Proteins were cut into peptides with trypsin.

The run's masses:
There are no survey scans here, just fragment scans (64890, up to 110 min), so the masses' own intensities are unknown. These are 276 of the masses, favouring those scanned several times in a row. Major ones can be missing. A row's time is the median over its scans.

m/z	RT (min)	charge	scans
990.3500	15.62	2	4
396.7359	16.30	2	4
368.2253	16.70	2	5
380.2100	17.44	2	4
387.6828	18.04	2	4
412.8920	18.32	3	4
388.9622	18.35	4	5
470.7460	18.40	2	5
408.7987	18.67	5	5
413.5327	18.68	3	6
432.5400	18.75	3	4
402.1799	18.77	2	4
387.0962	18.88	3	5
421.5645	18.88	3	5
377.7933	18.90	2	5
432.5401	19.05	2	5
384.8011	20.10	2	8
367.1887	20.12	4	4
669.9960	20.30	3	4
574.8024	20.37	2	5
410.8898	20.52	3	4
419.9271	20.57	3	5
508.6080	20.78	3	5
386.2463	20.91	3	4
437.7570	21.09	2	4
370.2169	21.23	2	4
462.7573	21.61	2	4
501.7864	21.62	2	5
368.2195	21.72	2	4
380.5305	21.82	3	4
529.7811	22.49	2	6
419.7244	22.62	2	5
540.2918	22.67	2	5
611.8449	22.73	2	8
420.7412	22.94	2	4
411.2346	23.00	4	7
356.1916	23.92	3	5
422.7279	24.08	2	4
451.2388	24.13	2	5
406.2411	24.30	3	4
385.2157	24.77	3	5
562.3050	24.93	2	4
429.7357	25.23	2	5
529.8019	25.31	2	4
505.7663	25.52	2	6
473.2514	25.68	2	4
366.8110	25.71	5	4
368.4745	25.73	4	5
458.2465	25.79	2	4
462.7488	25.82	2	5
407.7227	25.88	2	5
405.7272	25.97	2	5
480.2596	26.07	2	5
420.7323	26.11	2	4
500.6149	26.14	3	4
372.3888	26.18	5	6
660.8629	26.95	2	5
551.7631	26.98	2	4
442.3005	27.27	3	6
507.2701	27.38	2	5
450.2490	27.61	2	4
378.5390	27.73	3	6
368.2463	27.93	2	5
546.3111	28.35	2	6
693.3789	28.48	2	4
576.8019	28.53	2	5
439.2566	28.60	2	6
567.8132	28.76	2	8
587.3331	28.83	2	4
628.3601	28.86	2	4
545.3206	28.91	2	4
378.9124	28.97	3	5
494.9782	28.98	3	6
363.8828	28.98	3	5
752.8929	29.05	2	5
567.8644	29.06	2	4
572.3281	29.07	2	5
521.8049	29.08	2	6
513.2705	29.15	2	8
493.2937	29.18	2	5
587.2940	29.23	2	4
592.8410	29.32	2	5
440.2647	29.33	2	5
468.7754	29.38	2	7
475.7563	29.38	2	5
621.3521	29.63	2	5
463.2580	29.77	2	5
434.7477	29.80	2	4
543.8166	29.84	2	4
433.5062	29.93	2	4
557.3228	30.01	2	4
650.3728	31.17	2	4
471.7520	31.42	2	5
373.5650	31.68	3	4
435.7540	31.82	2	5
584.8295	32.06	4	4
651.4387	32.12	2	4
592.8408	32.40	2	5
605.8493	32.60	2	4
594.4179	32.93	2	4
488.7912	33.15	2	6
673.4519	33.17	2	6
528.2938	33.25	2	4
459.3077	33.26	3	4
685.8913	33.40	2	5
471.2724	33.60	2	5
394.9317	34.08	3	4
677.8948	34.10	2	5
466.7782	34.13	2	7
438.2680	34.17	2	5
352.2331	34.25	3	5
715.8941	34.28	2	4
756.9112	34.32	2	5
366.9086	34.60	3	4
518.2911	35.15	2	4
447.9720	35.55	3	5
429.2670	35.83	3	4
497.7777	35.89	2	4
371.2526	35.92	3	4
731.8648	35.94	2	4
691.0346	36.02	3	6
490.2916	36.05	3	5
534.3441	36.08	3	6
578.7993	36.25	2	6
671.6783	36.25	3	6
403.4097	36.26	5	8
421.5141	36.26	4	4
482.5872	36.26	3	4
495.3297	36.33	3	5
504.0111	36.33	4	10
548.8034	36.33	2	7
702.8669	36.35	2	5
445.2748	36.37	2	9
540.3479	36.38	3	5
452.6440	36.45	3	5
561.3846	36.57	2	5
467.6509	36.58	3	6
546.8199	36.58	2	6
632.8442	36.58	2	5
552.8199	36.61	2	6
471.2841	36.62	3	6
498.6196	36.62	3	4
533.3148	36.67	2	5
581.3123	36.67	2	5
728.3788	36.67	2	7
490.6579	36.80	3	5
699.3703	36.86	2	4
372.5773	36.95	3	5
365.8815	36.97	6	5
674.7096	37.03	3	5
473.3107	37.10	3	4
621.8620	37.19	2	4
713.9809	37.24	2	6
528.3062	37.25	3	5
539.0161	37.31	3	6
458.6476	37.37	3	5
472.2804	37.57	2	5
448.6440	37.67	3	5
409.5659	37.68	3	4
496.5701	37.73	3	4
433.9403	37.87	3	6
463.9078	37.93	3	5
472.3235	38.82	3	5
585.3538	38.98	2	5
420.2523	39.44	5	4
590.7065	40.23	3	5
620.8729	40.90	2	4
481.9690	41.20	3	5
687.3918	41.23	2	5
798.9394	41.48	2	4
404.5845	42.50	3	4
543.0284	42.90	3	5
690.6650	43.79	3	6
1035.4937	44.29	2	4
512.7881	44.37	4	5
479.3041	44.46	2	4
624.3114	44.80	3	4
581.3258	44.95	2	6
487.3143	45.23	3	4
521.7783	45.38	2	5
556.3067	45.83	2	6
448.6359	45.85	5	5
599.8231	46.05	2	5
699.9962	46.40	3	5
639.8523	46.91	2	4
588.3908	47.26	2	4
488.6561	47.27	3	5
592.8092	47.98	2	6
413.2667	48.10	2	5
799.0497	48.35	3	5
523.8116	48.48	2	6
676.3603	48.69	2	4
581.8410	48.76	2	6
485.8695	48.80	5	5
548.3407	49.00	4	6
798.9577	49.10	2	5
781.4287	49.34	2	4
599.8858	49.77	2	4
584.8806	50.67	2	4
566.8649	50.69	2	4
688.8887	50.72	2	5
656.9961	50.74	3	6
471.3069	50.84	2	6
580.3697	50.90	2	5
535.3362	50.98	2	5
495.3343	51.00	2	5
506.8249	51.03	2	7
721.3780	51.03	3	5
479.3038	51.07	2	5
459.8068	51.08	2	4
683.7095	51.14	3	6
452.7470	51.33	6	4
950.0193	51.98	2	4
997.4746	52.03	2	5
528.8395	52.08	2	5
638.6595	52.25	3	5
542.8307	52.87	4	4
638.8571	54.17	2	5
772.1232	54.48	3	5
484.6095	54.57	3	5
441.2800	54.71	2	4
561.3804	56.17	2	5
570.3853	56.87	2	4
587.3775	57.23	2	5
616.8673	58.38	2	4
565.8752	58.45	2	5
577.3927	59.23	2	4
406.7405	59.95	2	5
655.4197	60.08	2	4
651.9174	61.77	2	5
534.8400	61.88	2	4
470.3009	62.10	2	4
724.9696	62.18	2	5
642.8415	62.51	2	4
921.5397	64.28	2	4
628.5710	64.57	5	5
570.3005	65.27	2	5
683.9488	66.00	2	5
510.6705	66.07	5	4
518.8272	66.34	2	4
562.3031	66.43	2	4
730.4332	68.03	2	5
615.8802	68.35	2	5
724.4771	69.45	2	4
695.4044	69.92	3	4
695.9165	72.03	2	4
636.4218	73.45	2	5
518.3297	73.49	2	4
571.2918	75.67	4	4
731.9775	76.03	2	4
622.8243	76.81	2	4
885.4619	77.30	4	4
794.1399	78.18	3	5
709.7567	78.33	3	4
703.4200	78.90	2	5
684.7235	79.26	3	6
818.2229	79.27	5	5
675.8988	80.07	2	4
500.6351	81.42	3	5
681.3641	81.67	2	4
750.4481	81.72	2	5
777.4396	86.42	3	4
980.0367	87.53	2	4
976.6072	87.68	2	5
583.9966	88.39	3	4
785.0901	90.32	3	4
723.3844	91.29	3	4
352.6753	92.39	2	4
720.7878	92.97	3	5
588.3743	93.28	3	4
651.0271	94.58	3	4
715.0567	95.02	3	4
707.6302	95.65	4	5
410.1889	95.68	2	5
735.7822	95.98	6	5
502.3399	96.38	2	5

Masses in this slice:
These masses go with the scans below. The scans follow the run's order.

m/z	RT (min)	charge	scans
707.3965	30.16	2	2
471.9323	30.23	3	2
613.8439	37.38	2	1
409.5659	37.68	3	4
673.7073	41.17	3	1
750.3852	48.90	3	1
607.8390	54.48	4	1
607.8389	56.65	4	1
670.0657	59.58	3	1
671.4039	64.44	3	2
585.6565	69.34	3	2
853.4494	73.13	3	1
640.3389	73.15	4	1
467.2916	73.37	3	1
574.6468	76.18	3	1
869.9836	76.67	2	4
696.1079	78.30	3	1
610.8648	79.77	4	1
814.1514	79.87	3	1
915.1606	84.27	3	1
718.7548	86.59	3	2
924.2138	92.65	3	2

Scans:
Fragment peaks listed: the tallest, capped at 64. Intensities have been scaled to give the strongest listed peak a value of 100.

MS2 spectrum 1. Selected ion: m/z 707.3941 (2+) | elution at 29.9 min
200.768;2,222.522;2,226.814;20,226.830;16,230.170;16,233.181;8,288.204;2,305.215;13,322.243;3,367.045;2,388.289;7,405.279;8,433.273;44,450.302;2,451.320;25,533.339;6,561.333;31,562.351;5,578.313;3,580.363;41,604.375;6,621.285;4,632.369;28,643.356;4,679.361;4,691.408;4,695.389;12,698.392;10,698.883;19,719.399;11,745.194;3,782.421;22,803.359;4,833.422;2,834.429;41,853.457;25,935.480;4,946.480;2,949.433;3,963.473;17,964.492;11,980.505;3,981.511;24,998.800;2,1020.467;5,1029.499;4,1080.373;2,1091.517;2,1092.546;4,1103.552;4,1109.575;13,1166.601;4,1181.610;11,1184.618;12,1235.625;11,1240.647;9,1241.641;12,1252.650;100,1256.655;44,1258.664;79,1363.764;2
Interpreted peaks: 433.273 = b1; 834.429 = b5; 580.363 = y2; 561.333 = b2; 632.369 = b3; 853.457 = y5; 451.320 = y1; 981.511 = y6; 782.421 = y4; 698.883 = p-NH3++; 963.473 = b6; 305.215 = intact tag; 695.389 = y3; 964.492 = y6-NH3; 719.399 = b4; 698.392 = p-H2O++; 405.279 = a1; 533.339 = a2; 604.375 = a3; 562.351 = y2-H2O; 691.408 = a4; 935.480 = a6
Candidate: (tmtpro)-QQASDEK(tmtpro) - 99%

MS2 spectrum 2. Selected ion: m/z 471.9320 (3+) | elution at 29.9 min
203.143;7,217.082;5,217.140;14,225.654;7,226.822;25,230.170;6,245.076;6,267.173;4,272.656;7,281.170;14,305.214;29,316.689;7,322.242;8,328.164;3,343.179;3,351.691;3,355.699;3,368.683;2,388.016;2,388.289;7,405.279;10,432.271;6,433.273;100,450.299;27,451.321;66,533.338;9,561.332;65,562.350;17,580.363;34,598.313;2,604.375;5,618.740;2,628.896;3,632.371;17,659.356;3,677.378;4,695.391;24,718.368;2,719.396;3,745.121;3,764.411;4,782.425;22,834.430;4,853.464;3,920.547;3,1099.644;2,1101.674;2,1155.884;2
Same neutral mass as scan 1, in a different charge state and at about the same time. Shared peaks include that scan's b3, b4, b5, y1, y2, y3, y4 and y5.
Interpreted peaks: 433.273 = b1; 451.321 = y1; 561.332 = b2; 580.363 = y2; 305.214 = intact tag; 695.391 = y3; 782.425 = y4; 562.350 = y2-H2O; 632.371 = b3; 405.279 = a1; 533.338 = a2; 245.076 = internal DE; 604.375 = a3; 217.082 = internal DE-CO; 677.378 = y3-H2O; 764.411 = y4-H2O; 834.430 = b5; 719.396 = b4; 853.464 = y5
Candidate: (tmtpro)-QQASDEK(tmtpro) - 99%

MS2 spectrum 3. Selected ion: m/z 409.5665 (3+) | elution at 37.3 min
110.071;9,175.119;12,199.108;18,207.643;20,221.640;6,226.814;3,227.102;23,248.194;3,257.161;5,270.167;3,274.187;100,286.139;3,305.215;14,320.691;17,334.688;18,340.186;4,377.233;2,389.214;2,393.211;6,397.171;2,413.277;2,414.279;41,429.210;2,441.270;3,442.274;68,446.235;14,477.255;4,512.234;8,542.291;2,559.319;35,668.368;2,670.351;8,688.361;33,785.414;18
Interpreted peaks: 274.187 = y2; 442.274 = b1; 414.279 = a1; 559.319 = y5; 688.361 = y6; 227.102 = internal PE; 334.688 = b3++; 785.414 = y7; 199.108 = internal PE-CO; 305.215 = intact tag; 446.235 = y4; 175.119 = y1; 110.071 = immonium H; 512.234 = internal PEIGD; 670.351 = y6-H2O; 221.640 = b1++; 393.211 = y7++; 257.161 = y2-NH3; 477.255 = b6++; 340.186 = internal PEI; 286.139 = internal IGD; 270.167 = b2++; 429.210 = y4-NH3; 389.214 = y3; 542.291 = y5-NH3; 668.368 = b3
Candidate: (tmtpro)-HPEIGDVR - 99%

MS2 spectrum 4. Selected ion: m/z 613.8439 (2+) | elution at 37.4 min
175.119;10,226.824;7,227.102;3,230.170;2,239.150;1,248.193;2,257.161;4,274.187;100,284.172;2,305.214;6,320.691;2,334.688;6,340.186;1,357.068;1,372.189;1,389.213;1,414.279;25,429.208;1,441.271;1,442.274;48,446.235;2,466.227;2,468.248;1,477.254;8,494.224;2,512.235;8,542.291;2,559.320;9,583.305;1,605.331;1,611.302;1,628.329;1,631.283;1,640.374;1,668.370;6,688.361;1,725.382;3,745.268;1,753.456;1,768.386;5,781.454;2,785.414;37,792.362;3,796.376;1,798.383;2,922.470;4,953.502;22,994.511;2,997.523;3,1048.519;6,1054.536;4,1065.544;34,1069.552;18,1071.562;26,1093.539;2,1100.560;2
The same neutral mass as scan 3, in a different charge state and at about the same time. Shared peaks include scan 3's b6++, y1, y2, y3, y4, y5, y6 and y7.
Interpreted peaks: 274.187 = y2; 442.274 = b1; 785.414 = y7; 414.279 = a1; 953.502 = b6; 175.119 = y1; 559.320 = y5; 512.235 = internal PEIGD; 477.254 = b6++; 668.370 = b3; 305.214 = intact tag; 768.386 = y7-NH3; 257.161 = y2-NH3; 227.102 = internal PE; 781.454 = b4; 446.235 = y4; 542.291 = y5-NH3; 640.374 = a3; 372.189 = y3-NH3; 340.186 = internal PEI; 688.361 = y6; 611.302 = internal PEIGDV; 429.208 = y4-NH3; 468.248 = b6-H2O++; 389.213 = y3; 753.456 = a4; 605.331 = p-NH3++
Candidate: (tmtpro)-HPEIGDVR - 99%

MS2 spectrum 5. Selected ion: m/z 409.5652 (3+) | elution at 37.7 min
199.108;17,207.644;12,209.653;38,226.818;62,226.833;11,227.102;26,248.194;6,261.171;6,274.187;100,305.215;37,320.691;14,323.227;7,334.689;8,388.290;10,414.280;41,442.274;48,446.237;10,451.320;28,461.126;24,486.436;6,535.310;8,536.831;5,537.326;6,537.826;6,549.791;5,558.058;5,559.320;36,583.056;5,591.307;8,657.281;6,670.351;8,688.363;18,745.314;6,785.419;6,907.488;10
The same neutral mass as scan 4, at another charge and at about the same time. Recurring here: scan 4's b1, y2, y4, y5, y6 and y7.
Interpreted peaks: 274.187 = y2; 442.274 = b1; 414.280 = a1; 305.215 = intact tag; 559.320 = y5; 227.102 = internal PE; 688.363 = y6; 199.108 = internal PE-CO; 446.237 = y4; 334.689 = b3++; 670.351 = y6-H2O; 785.419 = y7
Candidate: (tmtpro)-HPEIGDVR - 99%

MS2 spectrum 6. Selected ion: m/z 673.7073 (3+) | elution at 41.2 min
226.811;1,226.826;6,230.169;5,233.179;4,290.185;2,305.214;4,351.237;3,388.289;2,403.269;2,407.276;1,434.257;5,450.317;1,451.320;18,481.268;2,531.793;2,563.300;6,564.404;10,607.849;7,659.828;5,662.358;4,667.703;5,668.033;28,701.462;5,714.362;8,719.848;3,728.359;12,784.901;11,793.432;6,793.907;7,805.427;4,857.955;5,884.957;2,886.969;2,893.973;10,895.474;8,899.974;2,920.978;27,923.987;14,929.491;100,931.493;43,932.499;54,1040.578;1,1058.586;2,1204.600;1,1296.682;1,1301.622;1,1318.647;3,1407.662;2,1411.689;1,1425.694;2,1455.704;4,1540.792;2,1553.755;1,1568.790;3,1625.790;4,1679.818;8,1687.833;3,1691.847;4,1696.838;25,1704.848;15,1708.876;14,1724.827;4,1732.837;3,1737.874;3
Interpreted peaks: 668.033 = p-NH3+++; 451.320 = y1; 728.359 = b9++; 784.901 = b10++; 564.404 = y2; 607.849 = y7++; 563.300 = b2; 793.432 = y10++; 667.703 = p-H2O+++; 701.462 = y3; 434.257 = b1; 659.828 = b8++; 305.214 = intact tag; 805.427 = b4; 1455.704 = b9; 719.848 = b9-NH3++; 1318.647 = b8; 1568.790 = b10; 351.237 = y3++; 481.268 = b5++; 1058.586 = y6; 1540.792 = a10; 1301.622 = b8-NH3; 1204.600 = b7; 1040.578 = y6-H2O
Candidate: (tmtpro)-EELERENNHLK(tmtpro) - 99%

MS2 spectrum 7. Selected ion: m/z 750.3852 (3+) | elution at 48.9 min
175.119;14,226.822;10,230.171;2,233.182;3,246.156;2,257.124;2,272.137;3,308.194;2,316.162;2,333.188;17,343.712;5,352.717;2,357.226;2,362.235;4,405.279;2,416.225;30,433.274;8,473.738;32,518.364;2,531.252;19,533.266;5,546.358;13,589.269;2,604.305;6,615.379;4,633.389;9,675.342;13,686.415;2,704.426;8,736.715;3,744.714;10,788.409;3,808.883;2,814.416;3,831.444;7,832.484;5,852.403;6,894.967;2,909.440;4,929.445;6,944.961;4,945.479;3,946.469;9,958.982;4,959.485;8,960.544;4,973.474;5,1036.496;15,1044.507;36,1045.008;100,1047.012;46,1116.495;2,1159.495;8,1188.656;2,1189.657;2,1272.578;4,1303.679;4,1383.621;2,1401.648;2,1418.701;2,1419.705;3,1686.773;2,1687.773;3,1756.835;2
Interpreted peaks: 473.738 = y9++; 416.225 = y8++; 531.252 = y10++; 333.188 = y3; 175.119 = y1; 675.342 = y7; 546.358 = b3; 744.714 = p-NH3+++; 633.389 = b4; 946.469 = y9; 959.485 = b16++ M+1; 433.274 = b2; 704.426 = b5; 1159.495 = y11-NH3; 831.444 = y8; 852.403 = y16++; 604.305 = y6; 929.445 = y9-NH3; 533.266 = y5; 832.484 = b6; 1272.578 = y12-NH3; 958.982 = b16++; 1303.679 = b10; 615.379 = b4-H2O; 960.544 = b7; 362.235 = b1; 814.416 = y8-NH3; 1419.705 = b11 M+1; 272.137 = internal DR; 1687.773 = y16-NH3 M+1; 686.415 = b5-H2O; 1418.701 = b11; 316.162 = y3-NH3; 1189.657 = b9 M+1; 808.883 = y15++; 246.156 = y2; 1188.656 = b9; 518.364 = a3; 1686.773 = y16-NH3; 405.279 = a2; 257.124 = internal QQ
Candidate: (tmtpro)-GAISAQQLDDDRAAAESAR - 99%

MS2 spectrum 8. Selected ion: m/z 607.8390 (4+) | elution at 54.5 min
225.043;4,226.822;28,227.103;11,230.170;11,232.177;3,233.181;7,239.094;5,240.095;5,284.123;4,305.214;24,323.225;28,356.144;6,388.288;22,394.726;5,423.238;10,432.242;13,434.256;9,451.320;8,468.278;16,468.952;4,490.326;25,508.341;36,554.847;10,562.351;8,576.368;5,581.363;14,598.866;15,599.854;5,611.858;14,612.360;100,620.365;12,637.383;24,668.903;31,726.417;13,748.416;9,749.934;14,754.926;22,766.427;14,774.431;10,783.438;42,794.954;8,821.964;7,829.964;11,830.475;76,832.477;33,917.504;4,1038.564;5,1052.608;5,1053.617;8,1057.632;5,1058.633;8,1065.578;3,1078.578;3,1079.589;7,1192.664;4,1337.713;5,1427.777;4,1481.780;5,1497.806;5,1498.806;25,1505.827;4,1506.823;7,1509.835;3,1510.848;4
Interpreted peaks: 612.360 = b5++; 783.438 = b9++; 508.341 = y2; 668.903 = b6++; 490.326 = b3++; 637.383 = y3; 305.214 = intact tag; 754.926 = b8++; 766.427 = y4; 432.242 = y5++; 726.417 = b7++; 227.103 = internal PE; 554.847 = b4++; 774.431 = b9-H2O++; 423.238 = y5-H2O++; 434.256 = b1; 748.416 = y4-H2O; 562.351 = internal K(tmtpro)E; 356.144 = internal PEE; 284.123 = internal GPE
Candidate: (tmtpro)-ELK(tmtpro)EDIN(deam)GGPEEK(tmtpro)G - 98%

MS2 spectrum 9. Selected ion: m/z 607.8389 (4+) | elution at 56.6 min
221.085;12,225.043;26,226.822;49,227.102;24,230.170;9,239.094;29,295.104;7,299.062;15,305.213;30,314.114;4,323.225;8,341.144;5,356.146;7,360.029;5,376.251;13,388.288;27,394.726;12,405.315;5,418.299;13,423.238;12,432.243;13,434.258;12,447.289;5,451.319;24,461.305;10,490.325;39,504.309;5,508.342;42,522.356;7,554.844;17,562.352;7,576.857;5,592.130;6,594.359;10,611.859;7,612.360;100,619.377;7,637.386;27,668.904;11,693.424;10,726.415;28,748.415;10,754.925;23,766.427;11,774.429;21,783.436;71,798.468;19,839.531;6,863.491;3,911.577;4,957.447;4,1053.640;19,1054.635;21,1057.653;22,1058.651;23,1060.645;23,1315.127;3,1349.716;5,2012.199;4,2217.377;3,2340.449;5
The same precursor as scan 8, but 2 min later. The peaks in common include scan 8's b6++, b7++, b8++, b9++, y2, y3, y4 and y5++.
Interpreted peaks: 612.360 = b5++; 783.436 = b9++; 508.342 = y2; 490.325 = b3++; 305.213 = intact tag; 726.415 = b7++; 637.386 = y3; 227.102 = internal PE; 754.925 = b8++; 774.429 = b9-H2O++; 554.844 = b4++; 432.243 = y5++; 434.258 = b1; 423.238 = y5-H2O++; 766.427 = y4; 668.904 = b6++; 748.415 = y4-H2O; 356.146 = internal PEE; 619.377 = y3-H2O; 562.352 = internal K(tmtpro)E; 341.144 = internal GGPE
Candidate: (tmtpro)-ELK(tmtpro)EDIN(deam)GGPEEK(tmtpro)G - 98%

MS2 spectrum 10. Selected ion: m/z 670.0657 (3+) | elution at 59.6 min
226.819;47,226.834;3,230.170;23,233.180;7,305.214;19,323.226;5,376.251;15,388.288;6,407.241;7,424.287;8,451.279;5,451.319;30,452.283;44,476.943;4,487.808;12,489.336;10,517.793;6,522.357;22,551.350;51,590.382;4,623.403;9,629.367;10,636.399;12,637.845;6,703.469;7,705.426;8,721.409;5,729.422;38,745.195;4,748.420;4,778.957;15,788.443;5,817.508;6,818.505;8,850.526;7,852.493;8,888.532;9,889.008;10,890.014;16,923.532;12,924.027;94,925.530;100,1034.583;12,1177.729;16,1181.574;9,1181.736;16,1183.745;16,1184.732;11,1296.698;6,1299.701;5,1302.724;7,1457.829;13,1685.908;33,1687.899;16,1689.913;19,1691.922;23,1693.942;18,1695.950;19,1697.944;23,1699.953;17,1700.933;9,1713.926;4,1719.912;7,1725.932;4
Interpreted peaks: 551.350 = b2; 452.283 = b1; 729.422 = y11++; 451.319 = y1; 522.357 = y2; 305.214 = intact tag; 778.957 = y12++; 1457.829 = y11; 487.808 = b6++; 1034.583 = y7; 629.367 = b9++; 623.403 = y3; 424.287 = a1; 705.426 = b4; 818.505 = b5; 517.793 = y7++
Candidate: (tmtpro)-FVPGIRPGEQTAK(tmtpro) - 99%

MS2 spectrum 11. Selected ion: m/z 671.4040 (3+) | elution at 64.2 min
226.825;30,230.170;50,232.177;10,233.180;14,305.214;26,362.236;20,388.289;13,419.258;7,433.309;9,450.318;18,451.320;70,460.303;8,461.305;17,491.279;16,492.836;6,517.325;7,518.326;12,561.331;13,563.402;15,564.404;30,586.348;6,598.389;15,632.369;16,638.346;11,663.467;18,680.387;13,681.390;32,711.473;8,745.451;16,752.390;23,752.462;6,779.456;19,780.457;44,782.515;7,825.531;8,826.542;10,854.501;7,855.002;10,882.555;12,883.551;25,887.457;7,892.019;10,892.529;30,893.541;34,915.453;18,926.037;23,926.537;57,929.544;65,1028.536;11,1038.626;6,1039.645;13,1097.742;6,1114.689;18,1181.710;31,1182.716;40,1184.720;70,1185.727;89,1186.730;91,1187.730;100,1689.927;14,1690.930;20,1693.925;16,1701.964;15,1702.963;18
Interpreted peaks: 451.320 = y1; 305.214 = intact tag; 752.390 = b4; 362.236 = b1; 915.453 = b5; 491.279 = b2; 638.346 = b3; 1028.536 = b6; 433.309 = y1-H2O; 887.457 = a5; 752.462 = y7-H2O++; 492.836 = y3++
Candidate: (tmtpro)-GEFNYLTK(tmtpro)K(tmtpro) - 90%

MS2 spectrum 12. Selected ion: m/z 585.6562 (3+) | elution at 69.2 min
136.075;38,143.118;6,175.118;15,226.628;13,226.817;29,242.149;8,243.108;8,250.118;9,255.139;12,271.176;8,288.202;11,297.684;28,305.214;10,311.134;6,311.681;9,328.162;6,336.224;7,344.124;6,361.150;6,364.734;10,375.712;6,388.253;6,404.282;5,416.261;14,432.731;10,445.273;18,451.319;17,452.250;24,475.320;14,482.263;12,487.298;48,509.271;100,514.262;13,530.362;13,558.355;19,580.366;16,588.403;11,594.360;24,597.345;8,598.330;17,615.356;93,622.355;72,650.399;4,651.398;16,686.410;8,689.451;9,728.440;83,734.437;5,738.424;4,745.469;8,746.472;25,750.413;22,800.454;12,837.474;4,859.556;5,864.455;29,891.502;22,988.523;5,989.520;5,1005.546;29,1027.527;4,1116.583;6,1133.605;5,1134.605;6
Interpreted peaks: 509.271 = b2; 615.356 = y5; 728.440 = y6; 622.355 = b3; 487.298 = y4; 136.075 = immonium Y; 1005.546 = y8; 864.455 = b5; 594.360 = a3; 452.250 = b1; 750.413 = b4; 891.502 = y7; 558.355 = b3-CH4SO; 445.273 = b2-CH4SO; 598.330 = y5-NH3; 175.118 = y1; 416.261 = y3; 800.454 = b5-CH4SO; 288.202 = y2; 305.214 = intact tag; 243.108 = internal QN; 242.149 = internal LQ; 686.410 = b4-CH4SO; 271.176 = y2-NH3; 1134.605 = y9 M+1; 1116.583 = y9-NH3; 328.162 = internal QAQ; 1133.605 = y9; 989.520 = y8-NH3 M+1; 988.523 = y8-NH3; 1027.527 = b6
Candidate: (tmtpro)-M(ox)GLQNYLQAQIR - 99%

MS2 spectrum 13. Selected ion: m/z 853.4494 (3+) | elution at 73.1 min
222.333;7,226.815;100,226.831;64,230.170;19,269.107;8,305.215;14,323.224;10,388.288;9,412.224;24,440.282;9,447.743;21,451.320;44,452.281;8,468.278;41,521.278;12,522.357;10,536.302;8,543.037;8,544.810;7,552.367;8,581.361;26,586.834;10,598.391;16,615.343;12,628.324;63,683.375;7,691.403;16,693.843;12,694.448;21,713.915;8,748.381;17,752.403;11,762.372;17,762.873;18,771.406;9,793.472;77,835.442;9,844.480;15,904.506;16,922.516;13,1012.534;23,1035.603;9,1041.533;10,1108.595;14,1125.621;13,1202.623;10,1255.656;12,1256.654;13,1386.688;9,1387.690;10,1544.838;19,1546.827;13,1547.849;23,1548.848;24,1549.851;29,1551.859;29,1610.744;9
Interpreted peaks: 793.472 = y5; 628.324 = b8++; 451.320 = y1; 412.224 = b4++; 447.743 = b5++; 762.873 = b10++ M+1; 762.372 = b10++; 904.506 = y6-H2O; 305.215 = intact tag; 922.516 = y6; 1256.654 = b8 M+1; 1255.656 = b8; 693.843 = b9++; 615.343 = b2; 521.278 = b6++; 752.403 = b3; 586.834 = y8++; 1387.690 = b9 M+1; 1041.533 = b6; 1386.688 = b9; 1035.603 = y7; 552.367 = y2; 452.281 = b1
Candidate: (tmtpro)-FYHAAFVDMHLEPGSTK(tmtpro) - 99%
Probably mixed in: (tmtpro)-YLLGNQDFK(tmtpro), charge 2, m/z 853.49; its peaks: 581.361 = b2; 598.391 = y2; 694.448 = b3; 1012.534 = y6; 1108.595 = b7; 1125.621 = y7

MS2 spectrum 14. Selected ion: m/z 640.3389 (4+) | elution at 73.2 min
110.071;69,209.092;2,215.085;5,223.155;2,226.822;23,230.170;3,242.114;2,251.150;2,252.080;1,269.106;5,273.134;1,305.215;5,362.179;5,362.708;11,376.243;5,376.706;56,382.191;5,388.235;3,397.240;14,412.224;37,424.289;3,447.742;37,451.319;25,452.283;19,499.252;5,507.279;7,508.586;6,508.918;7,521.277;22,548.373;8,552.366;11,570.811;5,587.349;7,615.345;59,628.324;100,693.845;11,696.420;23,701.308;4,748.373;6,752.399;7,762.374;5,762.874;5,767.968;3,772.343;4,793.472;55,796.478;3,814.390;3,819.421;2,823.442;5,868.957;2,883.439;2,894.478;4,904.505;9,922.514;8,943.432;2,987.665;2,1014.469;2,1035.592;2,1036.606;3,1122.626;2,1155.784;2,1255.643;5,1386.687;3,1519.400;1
The same neutral mass as scan 13, at another charge and at about the same time. Recurring here: scan 13's b9, b9++, b10++, y1, y2, y5, y6 and y7.
Interpreted peaks: 628.324 = b8++; 110.071 = immonium H; 615.345 = b2; 376.706 = b3++; 793.472 = y5; 412.224 = b4++; 447.742 = b5++; 451.319 = y1; 696.420 = y4; 521.277 = b6++; 452.283 = b1; 397.240 = y5++; 693.845 = b9++; 552.366 = y2; 904.505 = y6-H2O; 922.514 = y6; 752.399 = b3; 508.918 = b10+++ M+1; 587.349 = a2; 508.586 = b10+++; 1255.643 = b8; 762.874 = b10++ M+1; 305.215 = intact tag; 823.442 = b4; 762.374 = b10++; 570.811 = b7++; 269.106 = internal MH; 382.191 = internal MHL; 894.478 = b5; 388.235 = y5-H2O++; 424.289 = a1; 1386.687 = b9; 251.150 = internal HL; 1035.592 = y7; 223.155 = internal HL-CO; 242.114 = internal PGS; 883.439 = b12++
Candidate: (tmtpro)-FYHAAFVDMHLEPGSTK(tmtpro) - 99%

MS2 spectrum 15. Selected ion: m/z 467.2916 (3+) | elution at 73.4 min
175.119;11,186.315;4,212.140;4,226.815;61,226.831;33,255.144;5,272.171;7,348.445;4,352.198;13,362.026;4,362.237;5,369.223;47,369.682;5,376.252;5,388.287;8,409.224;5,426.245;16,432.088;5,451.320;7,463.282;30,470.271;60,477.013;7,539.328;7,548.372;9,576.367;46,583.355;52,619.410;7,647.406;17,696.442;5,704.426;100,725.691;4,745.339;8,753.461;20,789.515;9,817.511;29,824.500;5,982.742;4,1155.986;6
Interpreted peaks: 704.426 = b5; 470.271 = y4; 583.355 = y5; 369.223 = y3; 576.367 = b3; 463.282 = b2; 817.511 = b6; 753.461 = y7; 647.406 = b4; 352.198 = y3-NH3; 175.119 = y1; 789.515 = a6; 548.372 = a3; 272.171 = y2; 619.410 = a4; 824.500 = y8; 255.144 = y2-NH3; 362.237 = b1; 696.442 = y6
Candidate: (tmtpro)-GTLAGLITPPR - 99%

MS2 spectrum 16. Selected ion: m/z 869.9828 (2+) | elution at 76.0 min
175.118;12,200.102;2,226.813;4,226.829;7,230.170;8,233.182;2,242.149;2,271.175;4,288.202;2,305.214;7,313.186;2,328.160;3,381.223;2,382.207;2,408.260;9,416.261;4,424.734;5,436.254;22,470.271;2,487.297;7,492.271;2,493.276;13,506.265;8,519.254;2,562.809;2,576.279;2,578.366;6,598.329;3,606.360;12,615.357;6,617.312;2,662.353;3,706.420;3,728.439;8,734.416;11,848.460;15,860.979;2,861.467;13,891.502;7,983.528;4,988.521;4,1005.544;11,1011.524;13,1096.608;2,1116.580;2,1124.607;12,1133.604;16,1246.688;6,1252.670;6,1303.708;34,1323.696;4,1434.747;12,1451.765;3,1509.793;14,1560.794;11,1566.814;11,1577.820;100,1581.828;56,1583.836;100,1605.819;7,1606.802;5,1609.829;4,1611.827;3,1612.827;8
Compared with scan 12, the neutral mass is about 16.00 Da lighter. Recurring here: that scan's y2, y3, y4, y5, y6, y7, y8 and y9. Moved by the same mass: scan 12's b1 to 436.254, b2 to 493.276, b3 to 606.360, b4 to 734.416, b5 to 848.460.
Interpreted peaks: 1303.708 = y11; 436.254 = b1; 1133.604 = y9; 848.460 = b5; 861.467 = p-NH3++; 493.276 = b2; 1011.524 = b6; 606.360 = b3; 175.118 = y1; 1124.607 = b7; 1005.544 = y8; 734.416 = b4; 408.260 = a1; 728.439 = y6; 305.214 = intact tag; 891.502 = y7; 487.297 = y4; 578.366 = a3; 1252.670 = b8; 615.357 = y5; 1246.688 = y10; 988.521 = y8-NH3; 416.261 = y3; 1323.696 = b9; 983.528 = a6; 271.175 = y2-NH3; 598.329 = y5-NH3; 1451.765 = b10; 706.420 = a4; 328.160 = internal QAQ; 288.202 = y2; 1116.580 = y9-NH3; 860.979 = p-H2O++; 242.149 = internal LQ; 1096.608 = a7; 470.271 = y4-NH3; 313.186 = internal LQA; 200.102 = internal QA; 519.254 = internal LQNY
Candidate: (tmtpro)-MGLQNYLQAQIR - 99%

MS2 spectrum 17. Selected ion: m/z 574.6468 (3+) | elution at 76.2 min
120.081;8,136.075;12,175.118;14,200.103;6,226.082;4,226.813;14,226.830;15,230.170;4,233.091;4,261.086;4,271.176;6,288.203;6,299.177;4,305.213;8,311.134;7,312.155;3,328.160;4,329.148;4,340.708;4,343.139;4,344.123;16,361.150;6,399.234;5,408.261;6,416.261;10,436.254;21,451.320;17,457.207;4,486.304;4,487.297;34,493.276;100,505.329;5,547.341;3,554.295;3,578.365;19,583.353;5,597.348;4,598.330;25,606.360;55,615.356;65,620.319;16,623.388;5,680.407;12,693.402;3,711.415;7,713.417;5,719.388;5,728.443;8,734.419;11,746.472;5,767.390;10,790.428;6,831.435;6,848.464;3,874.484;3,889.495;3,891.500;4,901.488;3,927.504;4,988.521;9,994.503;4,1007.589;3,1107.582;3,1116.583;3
Relative to scan 16, this peptide measures about 17.03 Da lighter. Shared peaks include scan 16's b4, y1, y2, y3, y4, y5, y6 and y7. Shifted by that mass: that scan's b5 to 831.435, b6 to 994.503, b7 to 1107.582, y8 to 988.521, y9 to 1116.583.
Interpreted peaks: 493.276 = b2; 615.356 = y5; 606.360 = b3; 487.297 = y4; 598.330 = y5-NH3; 436.254 = b1; 578.365 = a3; 175.118 = y1; 136.075 = immonium Y; 734.419 = b4; 416.261 = y3; 988.521 = y8; 305.213 = intact tag; 728.443 = y6; 711.415 = y6-NH3; 831.435 = b5; 288.203 = y2; 408.261 = a1; 200.103 = internal QA; 271.176 = y2-NH3; 399.234 = y3-NH3; 233.091 = internal N(-nh3)Y-CO; 891.500 = y7; 261.086 = internal N(-nh3)Y; 226.082 = internal QN(-nh3); 994.503 = b6; 328.160 = internal QAQ; 1116.583 = y9; 1107.582 = b7; 874.484 = y7-NH3
Candidate: (tmtpro)-MGLQN(-nh3)YLQAQIR - 75%

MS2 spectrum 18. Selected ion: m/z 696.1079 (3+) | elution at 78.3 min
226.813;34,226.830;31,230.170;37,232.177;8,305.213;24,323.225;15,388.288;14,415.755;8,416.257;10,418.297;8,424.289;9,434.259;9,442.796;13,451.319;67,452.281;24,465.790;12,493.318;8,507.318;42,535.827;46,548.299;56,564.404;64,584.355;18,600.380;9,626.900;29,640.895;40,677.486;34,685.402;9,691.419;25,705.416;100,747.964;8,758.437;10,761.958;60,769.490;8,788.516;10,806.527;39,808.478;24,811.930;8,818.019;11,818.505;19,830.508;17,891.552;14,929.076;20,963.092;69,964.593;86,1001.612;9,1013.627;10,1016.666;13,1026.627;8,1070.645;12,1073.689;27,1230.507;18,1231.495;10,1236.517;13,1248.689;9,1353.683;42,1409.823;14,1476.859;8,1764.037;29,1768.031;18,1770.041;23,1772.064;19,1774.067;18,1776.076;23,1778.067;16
Interpreted peaks: 705.416 = b7++; 451.319 = y1; 564.404 = y2; 761.958 = b8++; 535.827 = b4++; 507.318 = b3++; 640.895 = b6++; 806.527 = y4; 677.486 = y3; 1073.689 = y7; 452.281 = b1; 305.213 = intact tag; 818.505 = b9++; 584.355 = b5++; 1409.823 = b7; 1016.666 = y6; 442.796 = b2++; 1070.645 = b4; 818.019 = y9++; 1013.627 = b3; 788.516 = y4-H2O; 424.289 = a1
Candidate: (tmtpro)-FK(tmtpro)EGPIEILK(tmtpro) - 99%

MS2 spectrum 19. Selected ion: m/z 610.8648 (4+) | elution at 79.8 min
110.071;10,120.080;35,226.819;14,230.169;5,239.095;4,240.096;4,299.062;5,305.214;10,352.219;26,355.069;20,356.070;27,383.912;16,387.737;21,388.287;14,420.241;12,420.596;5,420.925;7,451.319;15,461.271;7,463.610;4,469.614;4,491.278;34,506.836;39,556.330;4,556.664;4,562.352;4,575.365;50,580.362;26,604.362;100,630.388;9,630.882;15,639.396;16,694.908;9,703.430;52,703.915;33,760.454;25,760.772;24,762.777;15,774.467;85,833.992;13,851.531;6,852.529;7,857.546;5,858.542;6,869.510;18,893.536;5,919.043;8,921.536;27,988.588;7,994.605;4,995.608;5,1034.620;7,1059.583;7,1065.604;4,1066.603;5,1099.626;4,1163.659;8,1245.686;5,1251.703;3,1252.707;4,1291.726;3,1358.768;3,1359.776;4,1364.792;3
Interpreted peaks: 604.362 = b3; 774.467 = b5; 703.430 = b4; 575.365 = y4++; 506.836 = y3++; 120.080 = immonium F; 491.278 = b2; 703.915 = y6++; 921.536 = b6; 580.362 = y2; 760.454 = y7++; 869.510 = y9++; 639.396 = y5++; 383.912 = y4+++; 451.319 = y1; 630.882 = y5-NH3++; 833.992 = y8++; 420.241 = b1; 305.214 = intact tag; 110.071 = immonium H; 694.908 = y6-H2O++; 630.388 = y5-H2O++; 919.043 = y10++; 1163.659 = b8; 1034.620 = b7; 893.536 = a6; 562.352 = y2-H2O; 469.614 = y6+++; 556.664 = y8+++ M+1; 556.330 = y8+++; 1291.726 = b9
Candidate: (tmtpro)-DALVAFLEQHK(tmtpro)EK(tmtpro) - 99%

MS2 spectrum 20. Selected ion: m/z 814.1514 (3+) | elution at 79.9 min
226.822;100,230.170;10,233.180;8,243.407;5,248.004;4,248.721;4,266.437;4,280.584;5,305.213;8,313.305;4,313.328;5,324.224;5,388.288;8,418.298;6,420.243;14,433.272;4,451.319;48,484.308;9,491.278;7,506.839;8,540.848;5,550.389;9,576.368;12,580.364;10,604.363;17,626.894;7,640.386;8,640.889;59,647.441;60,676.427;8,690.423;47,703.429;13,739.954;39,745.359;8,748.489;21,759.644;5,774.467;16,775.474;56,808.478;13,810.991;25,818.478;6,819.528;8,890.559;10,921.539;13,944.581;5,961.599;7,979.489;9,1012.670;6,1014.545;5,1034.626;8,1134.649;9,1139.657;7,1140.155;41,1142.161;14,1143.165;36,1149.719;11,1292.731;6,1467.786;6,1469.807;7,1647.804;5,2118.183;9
The same neutral mass as scan 19, in a different charge state and at about the same time. Shared peaks include that scan's b3, b4, b5, b6, b7, y1, y2 and y3++.
Interpreted peaks: 451.319 = y1; 604.363 = b3; 774.467 = b5; 420.243 = b1; 921.539 = b6; 808.478 = p-NH3+++; 703.429 = b4; 576.368 = a3; 1149.719 = y4; 580.364 = y2; 305.213 = intact tag; 1034.626 = b7; 506.839 = y3++; 491.278 = b2; 1012.670 = y3
Candidate: (tmtpro)-DALVAFLEQHK(tmtpro)EK(tmtpro) - 99%
Probably mixed in: (tmtpro)-TK(tmtpro)ELAEVVAAATPVK(tmtpro), charge 3, m/z 813.84; its peaks: 550.389 = y2; 647.441 = y3; 748.489 = y4; 819.528 = y5; 890.559 = y6; 961.599 = y7

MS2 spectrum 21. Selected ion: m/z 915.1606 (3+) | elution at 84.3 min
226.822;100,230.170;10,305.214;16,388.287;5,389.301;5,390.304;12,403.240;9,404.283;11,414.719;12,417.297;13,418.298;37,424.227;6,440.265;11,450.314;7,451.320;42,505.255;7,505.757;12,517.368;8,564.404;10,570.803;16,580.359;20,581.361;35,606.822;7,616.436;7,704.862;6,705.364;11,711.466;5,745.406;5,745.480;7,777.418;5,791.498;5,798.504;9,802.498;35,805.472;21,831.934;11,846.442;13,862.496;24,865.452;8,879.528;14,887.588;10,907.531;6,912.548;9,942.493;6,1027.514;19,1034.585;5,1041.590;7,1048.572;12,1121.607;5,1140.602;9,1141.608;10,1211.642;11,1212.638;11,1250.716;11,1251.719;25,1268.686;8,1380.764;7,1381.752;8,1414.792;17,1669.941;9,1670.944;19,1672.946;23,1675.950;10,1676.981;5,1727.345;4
Interpreted peaks: 451.320 = y1; 862.496 = y5; 805.472 = y4; 580.359 = y2; 1027.514 = b6; 305.214 = intact tag; 846.442 = b5-H2O; 1048.572 = y6; 1212.638 = b8 M+1; 1211.642 = b8; 1141.608 = b7 M+1; 403.240 = y4++; 1140.602 = b7; 777.418 = b4
Candidate: (tmtpro)-WANTSYLAQSAVVWGPQEK(tmtpro) - 99%

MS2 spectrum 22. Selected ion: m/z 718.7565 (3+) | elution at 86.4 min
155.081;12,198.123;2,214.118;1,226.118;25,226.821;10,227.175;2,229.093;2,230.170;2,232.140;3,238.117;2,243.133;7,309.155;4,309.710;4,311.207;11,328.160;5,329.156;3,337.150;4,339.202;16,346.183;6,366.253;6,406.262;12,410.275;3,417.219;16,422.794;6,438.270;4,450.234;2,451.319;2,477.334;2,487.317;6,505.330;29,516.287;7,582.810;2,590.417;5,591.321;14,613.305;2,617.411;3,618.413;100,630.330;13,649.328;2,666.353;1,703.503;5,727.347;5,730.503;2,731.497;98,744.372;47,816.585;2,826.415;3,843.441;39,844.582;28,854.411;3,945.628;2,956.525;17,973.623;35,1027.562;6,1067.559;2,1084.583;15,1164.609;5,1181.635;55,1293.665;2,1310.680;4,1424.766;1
Interpreted peaks: 618.413 = b3; 731.497 = b4; 1181.635 = y12; 744.372 = y7; 843.441 = y8; 973.623 = b6; 505.330 = b2; 844.582 = b5; 226.118 = internal PGA; 956.525 = y9; 417.219 = y4; 339.202 = internal PGAL; 1084.583 = y11; 591.321 = y12++; 630.330 = y6; 406.262 = b1; 155.081 = internal PG; 243.133 = internal LE; 516.287 = y5; 1027.562 = y10; 487.317 = b2-H2O; 346.183 = y3; 1164.609 = y12-NH3; 703.503 = a4; 590.417 = a3; 328.160 = internal VNN; 727.347 = y7-NH3; 1310.680 = y13; 438.270 = internal PGALV; 232.140 = y2; 329.156 = y3-NH3; 826.415 = y8-NH3; 477.334 = a2; 582.810 = y12-NH3++; 945.628 = a6; 229.093 = internal NN; 227.175 = internal LI; 816.585 = a5; 1067.559 = y11-NH3; 613.305 = y6-NH3; 214.118 = internal VN
Candidate: (tmtpro)-TVLILEPGALVNNVANGR - 99%

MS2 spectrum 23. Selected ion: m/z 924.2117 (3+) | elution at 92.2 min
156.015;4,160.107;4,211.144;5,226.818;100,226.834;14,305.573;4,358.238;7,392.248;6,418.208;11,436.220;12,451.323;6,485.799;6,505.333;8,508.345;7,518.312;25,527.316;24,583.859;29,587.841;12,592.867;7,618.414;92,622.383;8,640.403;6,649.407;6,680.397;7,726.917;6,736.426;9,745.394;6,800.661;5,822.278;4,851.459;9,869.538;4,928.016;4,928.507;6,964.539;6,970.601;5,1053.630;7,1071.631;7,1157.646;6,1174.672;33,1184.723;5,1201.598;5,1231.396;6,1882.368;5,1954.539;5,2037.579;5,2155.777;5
Interpreted peaks: 618.414 = b3; 1174.672 = y8; 587.841 = y8++; 736.426 = y4; 851.459 = y5; 505.333 = b2; 622.383 = y3; 508.345 = y2; 1071.631 = b8; 1053.630 = b8-H2O; 451.323 = y1; 1157.646 = y8-NH3; 392.248 = b1; 964.539 = y6; 211.144 = internal IP; 1184.723 = b9; 970.601 = b7; 869.538 = b6
Candidate: (tmtpro)-SIIPPGTTLLAEVPLLDNNGK(tmtpro) - 99%

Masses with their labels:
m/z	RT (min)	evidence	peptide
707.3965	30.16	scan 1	(tmtpro)-QQASDEK(tmtpro)
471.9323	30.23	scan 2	(tmtpro)-QQASDEK(tmtpro)
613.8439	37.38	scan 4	(tmtpro)-HPEIGDVR
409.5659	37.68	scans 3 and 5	(tmtpro)-HPEIGDVR
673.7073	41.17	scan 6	(tmtpro)-EELERENNHLK(tmtpro)
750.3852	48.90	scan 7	(tmtpro)-GAISAQQLDDDRAAAESAR
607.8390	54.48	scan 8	(tmtpro)-ELK(tmtpro)EDIN(deam)GGPEEK(tmtpro)G
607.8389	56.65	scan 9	(tmtpro)-ELK(tmtpro)EDIN(deam)GGPEEK(tmtpro)G
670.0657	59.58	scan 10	(tmtpro)-FVPGIRPGEQTAK(tmtpro)
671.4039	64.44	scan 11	(tmtpro)-GEFNYLTK(tmtpro)K(tmtpro)
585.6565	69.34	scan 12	(tmtpro)-M(ox)GLQNYLQAQIR
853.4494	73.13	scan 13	(tmtpro)-FYHAAFVDMHLEPGSTK(tmtpro)
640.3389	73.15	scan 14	(tmtpro)-FYHAAFVDMHLEPGSTK(tmtpro)
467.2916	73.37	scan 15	(tmtpro)-GTLAGLITPPR
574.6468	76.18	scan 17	(tmtpro)-MGLQN(-nh3)YLQAQIR (uncertain)
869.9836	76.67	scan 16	(tmtpro)-MGLQNYLQAQIR
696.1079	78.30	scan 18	(tmtpro)-FK(tmtpro)EGPIEILK(tmtpro)
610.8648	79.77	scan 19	(tmtpro)-DALVAFLEQHK(tmtpro)EK(tmtpro)
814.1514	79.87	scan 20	(tmtpro)-DALVAFLEQHK(tmtpro)EK(tmtpro)
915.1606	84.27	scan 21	(tmtpro)-WANTSYLAQSAVVWGPQEK(tmtpro)
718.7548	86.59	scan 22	(tmtpro)-TVLILEPGALVNNVANGR
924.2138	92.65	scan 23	(tmtpro)-SIIPPGTTLLAEVPLLDNNGK(tmtpro)